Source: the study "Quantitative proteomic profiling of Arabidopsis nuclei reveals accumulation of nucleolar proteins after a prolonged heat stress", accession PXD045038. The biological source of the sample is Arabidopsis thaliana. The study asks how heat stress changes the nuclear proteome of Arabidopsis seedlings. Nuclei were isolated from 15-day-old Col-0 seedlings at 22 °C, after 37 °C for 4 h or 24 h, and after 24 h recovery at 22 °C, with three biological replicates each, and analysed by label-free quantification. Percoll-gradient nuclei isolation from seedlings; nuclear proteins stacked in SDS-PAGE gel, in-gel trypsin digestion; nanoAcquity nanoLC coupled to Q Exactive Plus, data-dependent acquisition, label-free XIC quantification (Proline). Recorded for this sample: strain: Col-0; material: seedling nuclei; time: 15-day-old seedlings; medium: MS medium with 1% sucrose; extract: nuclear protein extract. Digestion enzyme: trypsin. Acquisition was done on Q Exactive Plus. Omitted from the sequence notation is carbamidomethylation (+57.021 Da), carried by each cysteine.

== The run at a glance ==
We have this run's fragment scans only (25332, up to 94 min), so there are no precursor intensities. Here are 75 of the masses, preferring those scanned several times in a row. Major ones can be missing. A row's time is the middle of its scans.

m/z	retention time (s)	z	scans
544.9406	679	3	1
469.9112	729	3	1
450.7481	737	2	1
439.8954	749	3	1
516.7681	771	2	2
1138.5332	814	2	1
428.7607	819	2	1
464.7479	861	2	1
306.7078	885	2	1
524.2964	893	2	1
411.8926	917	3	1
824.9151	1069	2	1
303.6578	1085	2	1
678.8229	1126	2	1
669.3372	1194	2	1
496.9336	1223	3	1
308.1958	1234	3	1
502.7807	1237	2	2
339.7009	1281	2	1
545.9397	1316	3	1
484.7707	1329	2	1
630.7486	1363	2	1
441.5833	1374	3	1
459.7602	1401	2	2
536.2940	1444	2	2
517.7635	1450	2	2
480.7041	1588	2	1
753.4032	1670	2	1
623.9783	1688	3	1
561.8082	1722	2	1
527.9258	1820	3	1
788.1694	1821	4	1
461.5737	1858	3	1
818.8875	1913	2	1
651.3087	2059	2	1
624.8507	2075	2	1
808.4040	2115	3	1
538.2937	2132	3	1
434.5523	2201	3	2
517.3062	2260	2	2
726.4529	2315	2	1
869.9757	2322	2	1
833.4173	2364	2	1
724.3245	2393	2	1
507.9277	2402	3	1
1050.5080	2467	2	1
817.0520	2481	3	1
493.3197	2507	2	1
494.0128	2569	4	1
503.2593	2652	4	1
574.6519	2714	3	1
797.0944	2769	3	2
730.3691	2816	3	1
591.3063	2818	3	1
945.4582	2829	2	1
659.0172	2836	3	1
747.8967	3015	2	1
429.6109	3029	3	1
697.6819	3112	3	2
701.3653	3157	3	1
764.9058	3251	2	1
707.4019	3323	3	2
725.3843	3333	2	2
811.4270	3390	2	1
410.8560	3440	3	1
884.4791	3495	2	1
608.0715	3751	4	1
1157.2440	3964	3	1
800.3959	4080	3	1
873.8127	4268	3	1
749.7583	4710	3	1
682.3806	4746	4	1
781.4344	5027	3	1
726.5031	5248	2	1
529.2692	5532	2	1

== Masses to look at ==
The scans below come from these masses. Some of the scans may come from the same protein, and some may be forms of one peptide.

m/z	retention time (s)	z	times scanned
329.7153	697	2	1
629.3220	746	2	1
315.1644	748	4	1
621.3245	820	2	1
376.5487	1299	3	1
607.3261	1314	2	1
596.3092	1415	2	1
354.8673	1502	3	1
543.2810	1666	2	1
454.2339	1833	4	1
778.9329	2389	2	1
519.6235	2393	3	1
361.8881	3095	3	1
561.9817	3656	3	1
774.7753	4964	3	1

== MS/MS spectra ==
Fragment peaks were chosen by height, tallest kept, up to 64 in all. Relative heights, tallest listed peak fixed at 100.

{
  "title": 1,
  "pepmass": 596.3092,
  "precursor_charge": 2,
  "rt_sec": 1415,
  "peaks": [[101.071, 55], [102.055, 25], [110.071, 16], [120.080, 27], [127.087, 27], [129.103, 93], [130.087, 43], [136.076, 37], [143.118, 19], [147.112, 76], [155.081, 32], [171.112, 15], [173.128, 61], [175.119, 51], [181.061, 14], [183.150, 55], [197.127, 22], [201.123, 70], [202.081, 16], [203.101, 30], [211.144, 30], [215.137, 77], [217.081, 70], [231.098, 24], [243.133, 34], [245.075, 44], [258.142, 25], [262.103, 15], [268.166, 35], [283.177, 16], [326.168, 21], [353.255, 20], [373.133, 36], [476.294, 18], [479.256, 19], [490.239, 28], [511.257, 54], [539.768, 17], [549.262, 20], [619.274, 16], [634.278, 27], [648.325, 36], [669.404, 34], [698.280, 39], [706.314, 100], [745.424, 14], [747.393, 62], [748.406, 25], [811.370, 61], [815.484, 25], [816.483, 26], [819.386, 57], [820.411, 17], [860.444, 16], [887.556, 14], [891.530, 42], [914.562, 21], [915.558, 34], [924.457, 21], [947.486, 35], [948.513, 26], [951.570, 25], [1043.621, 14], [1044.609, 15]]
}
Peak annotations: 101.07 = Q immonium, 102.06 = E immonium, 129.10 = y1-H2O, 130.09 = y1-NH3, 143.12 = a2, 147.11 = y1, 171.11 = b2, 258.14 = y2-H2O, 268.17 = b3, 479.26 = y8-CH4SO 2+, 511.26 = y8 2+, 539.77 = y9 2+, 698.28 = y5, 811.37 = y6, 924.46 = y7
Plausible peptides: {"IGPLLM[+15.9949]QM[+15.9949]EK": 0.99}

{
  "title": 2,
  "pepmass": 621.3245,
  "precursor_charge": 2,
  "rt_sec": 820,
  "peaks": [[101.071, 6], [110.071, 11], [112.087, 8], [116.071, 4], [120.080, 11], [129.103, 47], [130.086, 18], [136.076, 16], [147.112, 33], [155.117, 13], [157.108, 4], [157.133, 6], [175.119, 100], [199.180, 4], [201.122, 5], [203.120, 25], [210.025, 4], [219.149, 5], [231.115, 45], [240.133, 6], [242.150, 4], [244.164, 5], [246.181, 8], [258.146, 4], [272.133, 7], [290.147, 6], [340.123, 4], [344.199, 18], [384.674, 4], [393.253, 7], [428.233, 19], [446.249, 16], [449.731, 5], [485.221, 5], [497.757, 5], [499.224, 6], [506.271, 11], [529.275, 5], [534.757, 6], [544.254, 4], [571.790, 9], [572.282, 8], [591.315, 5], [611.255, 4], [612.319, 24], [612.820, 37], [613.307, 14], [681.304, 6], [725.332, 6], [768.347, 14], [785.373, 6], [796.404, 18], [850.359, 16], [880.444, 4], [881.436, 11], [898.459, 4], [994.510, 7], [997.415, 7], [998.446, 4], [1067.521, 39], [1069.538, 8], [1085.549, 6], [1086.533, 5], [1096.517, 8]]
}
Peak annotations: 110.07 = H immonium, 112.09 = R-NH3 immonium, 157.11 = y1-H2O, 175.12 = y1, 201.12 = int. LS, 203.12 = a2, 231.12 = b2, 272.13 = y2-H2O, 290.15 = y2, 340.12 = int. SHD, 344.20 = b3, 384.67 = y6-NH3 2+, 428.23 = y3-H2O, 446.25 = y3, 449.73 = y7 2+, 497.76 = y8-NH3 2+, 506.27 = y8 2+, 544.25 = y4-NH3, 571.79 = y9 2+, 612.32 = prec-H2O 2+, 612.82 = prec-NH3 2+, 681.30 = y5-NH3, 768.35 = y6-NH3, 785.37 = y6, 796.40 = b7, 880.44 = y7-H2O, 881.44 = y7-NH3, 898.46 = y7, 994.51 = y8-NH3, 1067.52 = b9
Plausible peptides: {"VMILSHDRDR": 0.99}

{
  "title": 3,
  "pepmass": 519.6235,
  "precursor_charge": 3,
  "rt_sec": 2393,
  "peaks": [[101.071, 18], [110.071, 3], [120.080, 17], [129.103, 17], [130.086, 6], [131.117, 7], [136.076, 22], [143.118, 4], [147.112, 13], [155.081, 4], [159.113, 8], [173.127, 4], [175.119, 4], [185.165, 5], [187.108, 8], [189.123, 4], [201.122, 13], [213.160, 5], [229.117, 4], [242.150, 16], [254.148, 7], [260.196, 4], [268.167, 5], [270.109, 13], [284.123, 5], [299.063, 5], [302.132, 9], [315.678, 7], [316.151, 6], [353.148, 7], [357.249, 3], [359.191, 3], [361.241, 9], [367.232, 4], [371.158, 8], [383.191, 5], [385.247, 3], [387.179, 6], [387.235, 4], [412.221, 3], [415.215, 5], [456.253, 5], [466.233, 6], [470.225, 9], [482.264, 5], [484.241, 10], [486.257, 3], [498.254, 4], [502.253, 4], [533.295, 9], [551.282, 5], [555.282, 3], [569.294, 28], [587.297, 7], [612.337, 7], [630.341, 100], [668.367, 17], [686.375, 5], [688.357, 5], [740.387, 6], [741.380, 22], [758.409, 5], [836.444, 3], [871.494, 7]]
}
Peak annotations: 101.07 = Q immonium, 129.10 = y1-H2O, 130.09 = y1-NH3, 147.11 = y1, 155.08 = int. PG, 159.11 = a2, 173.13 = int. TV-CO, 185.17 = int. VL-CO, 187.11 = b2, 201.12 = int. TV, 213.16 = int. VL, 229.12 = int. DI, 242.15 = int. LQ, 260.20 = y2, 270.11 = int. PGD, 284.12 = b3-H2O, 302.13 = b3, 315.68 = y6 2+, 316.15 = int. SDI, 361.24 = y3, 371.16 = int. PGDT, 385.25 = int. IATV, 415.22 = b4, 484.24 = int. PGDTL, 486.26 = b5, 533.30 = y5, 569.29 = b6-H2O, 587.30 = b6, 612.34 = y6-H2O, 630.34 = y6, 668.37 = b7-H2O, 686.38 = b7, 740.39 = y7-H2O, 741.38 = y7-NH3, 758.41 = y7, 871.49 = y8
Plausible peptides: {"VSDIATVLQPGDTLK": 0.99}

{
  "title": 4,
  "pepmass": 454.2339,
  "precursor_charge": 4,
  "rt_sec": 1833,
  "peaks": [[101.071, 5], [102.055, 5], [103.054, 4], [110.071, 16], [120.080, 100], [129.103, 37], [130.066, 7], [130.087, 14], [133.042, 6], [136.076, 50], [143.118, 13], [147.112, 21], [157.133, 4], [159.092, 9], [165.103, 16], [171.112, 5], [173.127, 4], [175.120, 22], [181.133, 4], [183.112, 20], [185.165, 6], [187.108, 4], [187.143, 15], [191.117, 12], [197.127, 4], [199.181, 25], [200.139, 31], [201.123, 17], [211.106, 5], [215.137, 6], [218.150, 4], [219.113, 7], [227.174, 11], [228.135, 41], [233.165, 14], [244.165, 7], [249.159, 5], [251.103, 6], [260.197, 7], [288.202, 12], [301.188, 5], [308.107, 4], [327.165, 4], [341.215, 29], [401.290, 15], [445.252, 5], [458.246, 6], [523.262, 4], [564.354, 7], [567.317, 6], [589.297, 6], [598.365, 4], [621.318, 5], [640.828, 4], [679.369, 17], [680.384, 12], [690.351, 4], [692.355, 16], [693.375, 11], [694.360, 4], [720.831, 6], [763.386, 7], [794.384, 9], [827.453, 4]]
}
Peak annotations: 110.07 = H immonium, 120.08 = F immonium, 129.10 = y1-H2O, 130.09 = y1-NH3, 133.04 = C(cam) immonium, 147.11 = y1, 199.18 = a2, 227.17 = b2, 260.20 = y2, 640.83 = y11 2+, 690.35 = b6, 720.83 = y12 2+, 794.38 = y13 2+, 827.45 = y7
Plausible peptides: {"ILFCGVCHTDLHTIK": 0.99}

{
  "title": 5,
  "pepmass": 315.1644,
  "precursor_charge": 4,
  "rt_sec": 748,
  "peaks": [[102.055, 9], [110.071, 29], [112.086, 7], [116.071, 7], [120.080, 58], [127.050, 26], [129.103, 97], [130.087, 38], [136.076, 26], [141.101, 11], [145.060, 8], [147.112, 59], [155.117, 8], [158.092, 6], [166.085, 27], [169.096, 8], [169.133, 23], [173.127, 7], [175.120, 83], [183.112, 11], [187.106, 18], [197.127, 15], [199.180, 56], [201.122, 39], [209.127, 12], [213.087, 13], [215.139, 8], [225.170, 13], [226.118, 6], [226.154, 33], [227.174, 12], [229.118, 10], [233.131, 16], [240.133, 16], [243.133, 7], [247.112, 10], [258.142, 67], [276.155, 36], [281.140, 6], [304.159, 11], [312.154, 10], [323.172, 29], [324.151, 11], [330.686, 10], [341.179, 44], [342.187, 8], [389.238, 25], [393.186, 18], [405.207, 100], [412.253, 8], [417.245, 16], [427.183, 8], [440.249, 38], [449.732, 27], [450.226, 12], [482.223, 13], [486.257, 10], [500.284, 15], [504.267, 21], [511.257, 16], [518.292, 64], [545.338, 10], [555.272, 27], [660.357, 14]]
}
Against scan 2, this peptide measures about 15.99 Da heavier. Recurring here: scan 2's y1 and y7 2+. Moved by the same mass: scan 2's b2 to 247.11.
Peak annotations: 110.07 = H immonium, 112.09 = R-NH3 immonium, 158.09 = y1-NH3, 175.12 = y1, 183.11 = b2-CH4SO, 247.11 = b2, 281.14 = y4 2+, 342.19 = b3-H2O, 393.19 = y6 2+, 449.73 = y7 2+
Plausible peptides: {"VM[+15.9949]ILSHDRDR": 0.90}

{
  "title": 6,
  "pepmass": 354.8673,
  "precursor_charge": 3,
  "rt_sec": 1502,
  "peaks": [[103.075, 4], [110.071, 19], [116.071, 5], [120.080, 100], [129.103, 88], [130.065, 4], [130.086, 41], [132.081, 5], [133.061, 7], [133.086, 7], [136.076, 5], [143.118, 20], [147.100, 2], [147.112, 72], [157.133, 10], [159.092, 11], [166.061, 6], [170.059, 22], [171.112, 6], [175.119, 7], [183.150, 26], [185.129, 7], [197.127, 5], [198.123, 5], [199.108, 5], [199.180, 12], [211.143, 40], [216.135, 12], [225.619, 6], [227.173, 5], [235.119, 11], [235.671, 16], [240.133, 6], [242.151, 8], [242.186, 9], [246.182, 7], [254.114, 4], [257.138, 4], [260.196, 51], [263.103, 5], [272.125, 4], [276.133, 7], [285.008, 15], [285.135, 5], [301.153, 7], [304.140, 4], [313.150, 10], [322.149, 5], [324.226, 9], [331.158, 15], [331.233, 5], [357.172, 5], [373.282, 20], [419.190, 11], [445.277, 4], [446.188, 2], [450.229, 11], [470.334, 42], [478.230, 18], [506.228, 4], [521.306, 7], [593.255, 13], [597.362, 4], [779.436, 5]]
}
Peak annotations: 120.08 = F immonium, 129.10 = y1-H2O, 130.09 = y1-NH3, 147.11 = y1, 183.15 = int. PL-CO, 198.12 = b2-H2O, 199.11 = b2-NH3, 199.18 = int. LL-CO, 211.14 = int. PL, 216.14 = b2, 227.17 = int. LL, 235.67 = y4 2+, 242.19 = y2-H2O, 260.20 = y2, 263.10 = int. DF, 313.15 = b3-H2O, 324.23 = int. PLL, 331.16 = b3, 373.28 = y3, 450.23 = b8-NH3 2+, 470.33 = y4, 478.23 = b4, 506.23 = int. KDFD, 593.26 = b5
Plausible peptides: {"SKDFDPLLK": 0.99}

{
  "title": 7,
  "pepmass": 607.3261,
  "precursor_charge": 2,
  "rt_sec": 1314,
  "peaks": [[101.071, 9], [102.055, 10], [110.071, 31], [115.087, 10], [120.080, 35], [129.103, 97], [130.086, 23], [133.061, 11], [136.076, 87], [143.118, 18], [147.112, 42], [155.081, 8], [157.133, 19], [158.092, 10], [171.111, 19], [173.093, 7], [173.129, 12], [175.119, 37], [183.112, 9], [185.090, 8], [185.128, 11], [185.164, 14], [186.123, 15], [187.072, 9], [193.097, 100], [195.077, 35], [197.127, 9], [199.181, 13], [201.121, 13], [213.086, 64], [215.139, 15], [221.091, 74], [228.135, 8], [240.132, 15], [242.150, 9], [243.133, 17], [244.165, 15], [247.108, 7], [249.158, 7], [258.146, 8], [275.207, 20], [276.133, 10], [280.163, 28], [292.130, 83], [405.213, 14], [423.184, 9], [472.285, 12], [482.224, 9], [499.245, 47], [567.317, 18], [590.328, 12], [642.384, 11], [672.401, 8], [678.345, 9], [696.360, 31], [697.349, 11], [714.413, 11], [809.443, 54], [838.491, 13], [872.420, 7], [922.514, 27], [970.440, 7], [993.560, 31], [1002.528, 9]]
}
Peak annotations: 102.06 = E immonium, 129.10 = y1-H2O, 130.09 = y1-NH3, 136.08 = Y immonium, 147.11 = y1, 157.13 = int. AL-CO, 185.13 = int. AL, 193.10 = a2, 215.14 = int. IE-CO, 221.09 = b2, 240.13 = int. EK-H2O, 243.13 = int. IE, 258.15 = int. EK, 275.21 = y2, 292.13 = b3, 405.21 = b4, 567.32 = y4, 678.35 = y5-H2O, 696.36 = y5, 809.44 = y6, 922.51 = y7, 993.56 = y8
Plausible peptides: {"GYALIEYEKK": 0.99}

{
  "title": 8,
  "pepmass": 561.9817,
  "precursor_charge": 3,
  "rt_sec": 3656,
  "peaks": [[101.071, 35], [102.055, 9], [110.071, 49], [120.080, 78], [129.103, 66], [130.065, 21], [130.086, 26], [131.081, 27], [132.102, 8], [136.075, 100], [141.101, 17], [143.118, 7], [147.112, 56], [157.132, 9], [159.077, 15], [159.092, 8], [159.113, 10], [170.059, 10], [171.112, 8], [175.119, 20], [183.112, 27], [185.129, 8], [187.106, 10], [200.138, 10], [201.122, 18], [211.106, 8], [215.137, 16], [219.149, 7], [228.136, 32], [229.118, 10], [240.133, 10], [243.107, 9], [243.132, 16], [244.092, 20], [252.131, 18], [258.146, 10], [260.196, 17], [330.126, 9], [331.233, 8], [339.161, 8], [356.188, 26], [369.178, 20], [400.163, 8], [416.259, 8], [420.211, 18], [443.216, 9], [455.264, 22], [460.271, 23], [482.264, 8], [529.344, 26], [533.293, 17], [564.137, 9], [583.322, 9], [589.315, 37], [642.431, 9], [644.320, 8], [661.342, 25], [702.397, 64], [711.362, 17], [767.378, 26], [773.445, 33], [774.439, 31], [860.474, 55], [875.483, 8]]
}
Peak annotations: 101.07 = Q immonium, 102.06 = E immonium, 129.10 = y1-H2O, 130.09 = y1-NH3, 147.11 = y1, 200.14 = a2, 211.11 = b2-NH3, 228.14 = b2, 240.13 = int. GLS-H2O, 258.15 = int. GLS, 260.20 = y2, 330.13 = int. EEA, 331.23 = y3, 339.16 = b3-NH3, 356.19 = b3, 455.26 = b4, 460.27 = y4, 583.32 = b5, 589.32 = y5, 702.40 = y6, 773.45 = y7, 860.47 = y8
Plausible peptides: {"LNQVQAGLSALEEALK": 0.99}

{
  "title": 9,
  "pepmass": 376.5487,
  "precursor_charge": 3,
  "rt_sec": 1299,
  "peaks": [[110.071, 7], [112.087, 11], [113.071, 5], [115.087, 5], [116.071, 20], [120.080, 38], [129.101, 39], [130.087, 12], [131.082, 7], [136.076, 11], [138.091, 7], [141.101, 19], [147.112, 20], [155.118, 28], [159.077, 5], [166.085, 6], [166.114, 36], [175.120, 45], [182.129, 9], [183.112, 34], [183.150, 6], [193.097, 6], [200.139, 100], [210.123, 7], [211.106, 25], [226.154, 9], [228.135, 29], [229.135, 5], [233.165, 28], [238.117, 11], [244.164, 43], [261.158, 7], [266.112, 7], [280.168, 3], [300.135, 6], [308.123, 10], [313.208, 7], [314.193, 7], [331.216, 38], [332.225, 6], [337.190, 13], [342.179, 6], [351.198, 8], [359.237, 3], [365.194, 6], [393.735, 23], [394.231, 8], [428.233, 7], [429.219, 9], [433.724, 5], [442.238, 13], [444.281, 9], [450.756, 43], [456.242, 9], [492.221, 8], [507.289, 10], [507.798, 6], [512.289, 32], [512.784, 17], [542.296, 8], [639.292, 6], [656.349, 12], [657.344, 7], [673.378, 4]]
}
Peak annotations: 112.09 = R-NH3 immonium, 166.11 = y2 2+, 175.12 = y1, 200.14 = a2, 210.12 = b2-H2O, 211.11 = b2-NH3, 228.14 = b2, 280.17 = y4 2+, 313.21 = y2-H2O, 314.19 = y2-NH3, 331.22 = y2, 337.19 = y5 2+, 342.18 = b3, 393.74 = y6 2+, 428.23 = y3-H2O, 429.22 = y3-NH3, 442.24 = y7-NH3 2+, 450.76 = y7 2+, 507.29 = y8 2+, 542.30 = y4-NH3, 656.35 = y5-NH3, 673.38 = y5
Plausible peptides: {"NLNLNLDRR": 0.99}

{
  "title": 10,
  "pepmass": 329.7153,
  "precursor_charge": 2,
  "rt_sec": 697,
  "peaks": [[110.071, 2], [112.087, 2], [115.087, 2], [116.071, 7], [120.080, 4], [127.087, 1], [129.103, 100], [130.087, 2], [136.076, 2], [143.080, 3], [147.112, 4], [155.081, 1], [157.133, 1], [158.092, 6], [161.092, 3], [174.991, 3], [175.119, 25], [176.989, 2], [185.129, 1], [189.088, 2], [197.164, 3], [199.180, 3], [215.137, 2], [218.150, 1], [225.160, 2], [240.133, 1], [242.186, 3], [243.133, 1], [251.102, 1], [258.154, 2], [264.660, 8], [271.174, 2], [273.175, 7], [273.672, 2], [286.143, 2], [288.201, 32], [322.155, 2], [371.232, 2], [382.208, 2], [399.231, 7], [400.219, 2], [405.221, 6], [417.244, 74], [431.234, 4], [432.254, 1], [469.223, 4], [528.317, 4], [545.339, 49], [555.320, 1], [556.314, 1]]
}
Peak annotations: no assignments
Plausible peptides: no peptide assigned

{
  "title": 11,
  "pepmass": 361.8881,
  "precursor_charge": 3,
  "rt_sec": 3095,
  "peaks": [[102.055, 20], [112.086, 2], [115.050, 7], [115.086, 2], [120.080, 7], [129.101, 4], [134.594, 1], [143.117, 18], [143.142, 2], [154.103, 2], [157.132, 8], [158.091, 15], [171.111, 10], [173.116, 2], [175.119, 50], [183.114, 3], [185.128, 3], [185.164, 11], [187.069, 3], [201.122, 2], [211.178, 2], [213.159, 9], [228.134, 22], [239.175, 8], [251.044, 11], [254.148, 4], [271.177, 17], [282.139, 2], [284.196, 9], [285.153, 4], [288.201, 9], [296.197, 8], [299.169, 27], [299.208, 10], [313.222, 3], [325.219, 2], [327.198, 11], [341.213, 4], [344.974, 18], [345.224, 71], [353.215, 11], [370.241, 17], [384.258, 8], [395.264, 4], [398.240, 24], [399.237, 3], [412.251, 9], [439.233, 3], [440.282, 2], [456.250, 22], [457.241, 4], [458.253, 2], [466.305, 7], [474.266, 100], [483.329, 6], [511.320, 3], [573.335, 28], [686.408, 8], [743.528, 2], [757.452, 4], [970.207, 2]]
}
Peak annotations: 102.06 = E immonium, 112.09 = R-NH3 immonium, 115.05 = b2, 143.12 = int. GL-CO, 157.13 = int. AL-CO, 158.09 = y1-NH3, 171.11 = int. GL, 173.12 = y3 2+, 175.12 = y1, 185.13 = int. AL, 185.16 = int. LV-CO, 187.07 = int. EG, 213.16 = int. LV, 228.13 = b3, 271.18 = y2-NH3, 284.20 = int. LVA, 288.20 = y2, 299.21 = a4, 327.20 = b4, 345.22 = y3, 370.24 = a5, 398.24 = b5, 456.25 = y4-H2O, 457.24 = y4-NH3, 474.27 = y4, 483.33 = a6, 511.32 = b6, 573.34 = y5, 686.41 = y6, 757.45 = y7
Plausible peptides: {"GGLVALVEGLR": 0.99}

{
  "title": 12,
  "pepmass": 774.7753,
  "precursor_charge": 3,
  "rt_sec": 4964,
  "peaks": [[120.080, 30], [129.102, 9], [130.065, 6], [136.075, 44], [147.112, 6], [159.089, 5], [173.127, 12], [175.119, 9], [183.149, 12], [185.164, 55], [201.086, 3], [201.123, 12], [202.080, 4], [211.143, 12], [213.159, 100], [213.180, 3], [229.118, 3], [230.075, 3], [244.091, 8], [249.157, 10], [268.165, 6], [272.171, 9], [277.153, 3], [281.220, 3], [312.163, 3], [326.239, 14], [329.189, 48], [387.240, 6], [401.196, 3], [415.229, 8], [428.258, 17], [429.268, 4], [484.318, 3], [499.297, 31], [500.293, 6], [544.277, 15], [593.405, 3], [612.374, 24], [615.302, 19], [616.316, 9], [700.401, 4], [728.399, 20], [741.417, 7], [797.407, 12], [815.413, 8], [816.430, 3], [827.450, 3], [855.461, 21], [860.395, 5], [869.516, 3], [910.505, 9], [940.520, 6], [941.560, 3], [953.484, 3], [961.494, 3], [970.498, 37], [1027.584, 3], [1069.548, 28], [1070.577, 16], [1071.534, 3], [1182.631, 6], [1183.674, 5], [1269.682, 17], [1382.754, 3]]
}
Peak annotations: 120.08 = F immonium, 173.13 = int. IS-CO, 175.12 = y1, 183.15 = int. IP-CO, 185.16 = a2, 201.09 = int. EA, 201.12 = int. IS, 202.08 = int. DN-CO, 211.14 = int. IP, 213.16 = b2, 230.08 = int. DN, 244.09 = int. NE, 268.17 = int. PLG, 272.17 = y2, 312.16 = y3-NH3, 326.24 = b3, 329.19 = y3, 415.23 = int. PLGF, 428.26 = y4, 499.30 = y5, 544.28 = int. PLGFE, 593.41 = b6, 612.37 = y6, 741.42 = y7, 855.46 = y8, 869.52 = b8, 953.48 = y9-NH3, 970.50 = y9, 1069.55 = y10, 1182.63 = y11, 1269.68 = y12, 1382.75 = y13
Plausible peptides: {"VLIPLGFEAISIVDNELAVGPR": 0.99}

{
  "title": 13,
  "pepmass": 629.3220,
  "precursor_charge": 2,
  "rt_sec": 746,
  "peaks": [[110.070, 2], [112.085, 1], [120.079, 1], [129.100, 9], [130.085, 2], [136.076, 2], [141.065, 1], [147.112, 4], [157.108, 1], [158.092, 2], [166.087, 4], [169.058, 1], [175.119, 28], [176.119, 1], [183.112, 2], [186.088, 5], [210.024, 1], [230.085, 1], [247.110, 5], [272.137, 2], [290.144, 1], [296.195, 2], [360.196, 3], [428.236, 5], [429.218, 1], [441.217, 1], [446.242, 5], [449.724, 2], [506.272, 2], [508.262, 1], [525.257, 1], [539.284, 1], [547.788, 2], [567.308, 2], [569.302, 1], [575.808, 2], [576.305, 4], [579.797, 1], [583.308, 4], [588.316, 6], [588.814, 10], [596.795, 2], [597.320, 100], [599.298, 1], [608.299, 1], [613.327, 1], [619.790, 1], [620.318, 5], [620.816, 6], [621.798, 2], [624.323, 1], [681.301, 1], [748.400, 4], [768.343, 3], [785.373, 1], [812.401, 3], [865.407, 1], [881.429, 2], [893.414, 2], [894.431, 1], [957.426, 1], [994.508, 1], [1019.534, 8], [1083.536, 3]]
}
Same neutral mass as scan 5, in a different charge state and at about the same time. The peaks in common include scan 5's b2, y1 and y7 2+.
Peak annotations: 110.07 = H immonium, 157.11 = y1-H2O, 158.09 = y1-NH3, 175.12 = y1, 183.11 = b2-CH4SO, 247.11 = b2, 272.14 = y2-H2O, 290.14 = y2, 296.20 = b3-CH4SO, 360.20 = b3, 428.24 = y3-H2O, 429.22 = y3-NH3, 441.22 = y7-NH3 2+, 446.24 = y3, 449.72 = y7 2+, 506.27 = y8 2+, 547.79 = y9-CH4SO 2+, 579.80 = y9 2+, 597.32 = prec-CH4SO 2+, 620.32 = prec-H2O 2+, 620.82 = prec-NH3 2+, 681.30 = y5-NH3, 748.40 = b7-CH4SO, 768.34 = y6-NH3, 785.37 = y6, 812.40 = b7, 881.43 = y7-NH3, 994.51 = y8-NH3, 1019.53 = b9-CH4SO, 1083.54 = b9
Plausible peptides: {"VM[+15.9949]ILSHDRDR": 0.99}

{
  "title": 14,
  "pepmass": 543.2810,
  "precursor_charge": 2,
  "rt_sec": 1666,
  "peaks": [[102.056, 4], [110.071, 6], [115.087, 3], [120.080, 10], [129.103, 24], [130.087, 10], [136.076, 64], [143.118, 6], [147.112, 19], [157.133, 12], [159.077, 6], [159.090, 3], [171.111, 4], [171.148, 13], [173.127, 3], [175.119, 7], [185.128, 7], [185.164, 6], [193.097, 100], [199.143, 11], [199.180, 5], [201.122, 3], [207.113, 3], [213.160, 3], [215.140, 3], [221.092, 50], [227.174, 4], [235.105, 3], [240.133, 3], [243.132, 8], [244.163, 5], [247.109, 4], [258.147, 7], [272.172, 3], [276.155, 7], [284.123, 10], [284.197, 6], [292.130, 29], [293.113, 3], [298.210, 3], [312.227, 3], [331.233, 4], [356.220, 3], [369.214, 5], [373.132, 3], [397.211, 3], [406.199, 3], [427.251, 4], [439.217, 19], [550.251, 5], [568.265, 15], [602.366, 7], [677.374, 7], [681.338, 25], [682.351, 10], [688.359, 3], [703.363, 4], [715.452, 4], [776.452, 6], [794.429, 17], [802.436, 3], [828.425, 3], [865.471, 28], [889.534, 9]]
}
Against scan 7, the neutral mass is about 128.09 Da lighter. Shared peaks include that scan's b2, b3 and y1. Moved by the same mass: scan 7's y4 to 439.22 (y3 here), y5 to 568.27 (y4 here), y6 to 681.34 (y5 here), y7 to 794.43 (y6 here), y8 to 865.47 (y7 here).
Peak annotations: 102.06 = E immonium, 129.10 = y1-H2O, 130.09 = y1-NH3, 136.08 = Y immonium, 147.11 = y1, 157.13 = int. AL-CO, 185.13 = int. AL, 193.10 = a2, 199.18 = int. LI-CO, 207.11 = int. YA-CO, 215.14 = int. IE-CO, 221.09 = b2, 227.17 = int. LI, 235.11 = int. YA, 243.13 = int. IE, 258.15 = y2-H2O, 276.16 = y2, 292.13 = b3, 293.11 = int. EY, 298.21 = int. ALI, 356.22 = int. LIE, 406.20 = int. IEY, 427.25 = int. ALIE, 439.22 = y3, 550.25 = y4-H2O, 568.27 = y4, 681.34 = y5, 794.43 = y6, 865.47 = y7
Plausible peptides: {"GYALIEYEK": 0.99}

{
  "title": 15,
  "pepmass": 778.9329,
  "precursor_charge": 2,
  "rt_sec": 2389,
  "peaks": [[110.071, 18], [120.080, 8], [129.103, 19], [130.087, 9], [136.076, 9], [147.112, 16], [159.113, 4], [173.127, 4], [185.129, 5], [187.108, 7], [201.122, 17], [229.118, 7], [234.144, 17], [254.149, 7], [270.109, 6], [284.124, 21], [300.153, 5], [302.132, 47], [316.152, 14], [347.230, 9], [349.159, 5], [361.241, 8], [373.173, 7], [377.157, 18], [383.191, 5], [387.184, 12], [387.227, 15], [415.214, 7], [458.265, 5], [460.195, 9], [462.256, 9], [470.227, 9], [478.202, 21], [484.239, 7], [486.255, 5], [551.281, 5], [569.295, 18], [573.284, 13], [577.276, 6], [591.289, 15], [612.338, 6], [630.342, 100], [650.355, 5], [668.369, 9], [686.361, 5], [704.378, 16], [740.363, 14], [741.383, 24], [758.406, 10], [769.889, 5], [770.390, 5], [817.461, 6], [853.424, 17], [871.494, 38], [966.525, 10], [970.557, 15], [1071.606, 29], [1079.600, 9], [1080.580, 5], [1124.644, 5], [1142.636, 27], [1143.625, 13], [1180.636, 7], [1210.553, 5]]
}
Same neutral mass as scan 3, at another charge and at about the same time. Shared peaks include that scan's b4, b5, b7, y1, y3, y6, y7 and y8.
Peak annotations: 129.10 = y1-H2O, 130.09 = y1-NH3, 147.11 = y1, 159.11 = a2, 173.13 = int. TV-CO, 185.13 = int. IA, 187.11 = b2, 201.12 = int. TV, 229.12 = int. DI, 270.11 = int. PGD, 284.12 = b3-H2O, 300.15 = int. DIA, 302.13 = b3, 316.15 = int. SDI, 361.24 = y3, 387.18 = int. SDIA, 415.21 = b4, 458.27 = y4-H2O, 484.24 = int. PGDTL, 486.26 = b5, 569.30 = b6-H2O, 612.34 = y6-H2O, 630.34 = y6, 668.37 = b7-H2O, 686.36 = b7, 741.38 = y7-NH3, 758.41 = y7, 871.49 = y8, 970.56 = y9, 1071.61 = y10, 1124.64 = y11-H2O, 1142.64 = y11
Plausible peptides: {"VSDIATVLQPGDTLK": 0.99}

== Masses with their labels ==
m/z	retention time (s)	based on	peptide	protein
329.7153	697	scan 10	unlabelled	-
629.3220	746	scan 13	VM[+15.9949]ILSHDRDR	RPS1
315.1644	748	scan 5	VM[+15.9949]ILSHDRDR	RPS1
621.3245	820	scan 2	VMILSHDRDR	RPS1
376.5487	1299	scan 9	NLNLNLDRR	Y14
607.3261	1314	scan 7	GYALIEYEKK	Y14
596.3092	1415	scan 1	IGPLLM[+15.9949]QM[+15.9949]EK	MET1
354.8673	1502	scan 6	SKDFDPLLK	MET1
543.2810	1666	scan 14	GYALIEYEK	Y14
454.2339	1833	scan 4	ILFCGVCHTDLHTIK	CAD9
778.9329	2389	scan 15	VSDIATVLQPGDTLK	RPS1
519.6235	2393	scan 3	VSDIATVLQPGDTLK	RPS1
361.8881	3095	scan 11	GGLVALVEGLR	RPS1
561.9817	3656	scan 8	LNQVQAGLSALEEALK	MET1
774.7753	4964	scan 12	VLIPLGFEAISIVDNELAVGPR	hypothetical protein (A0A7G2EHY1)

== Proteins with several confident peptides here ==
- Scans 1, 6 and 8: 3 peptides of Protein MET1, chloroplastic (MET1, Q94BS2). These scans cover residues 160-169, 267-282 and 303-311 of its 335 residues.
- Scans 2, 3, 5, 11, 13 and 15: 3 peptides of Small ribosomal subunit protein bS1c (RPS1, Q93VC7). These scans cover residues 200-210 and 300-324 of its 416 residues.
- Scans 7, 9 and 14: 3 peptides of RNA-binding protein Y14 (Y14, F4I9J7). These scans cover residues 123-131 and 137-146 of its 202 residues.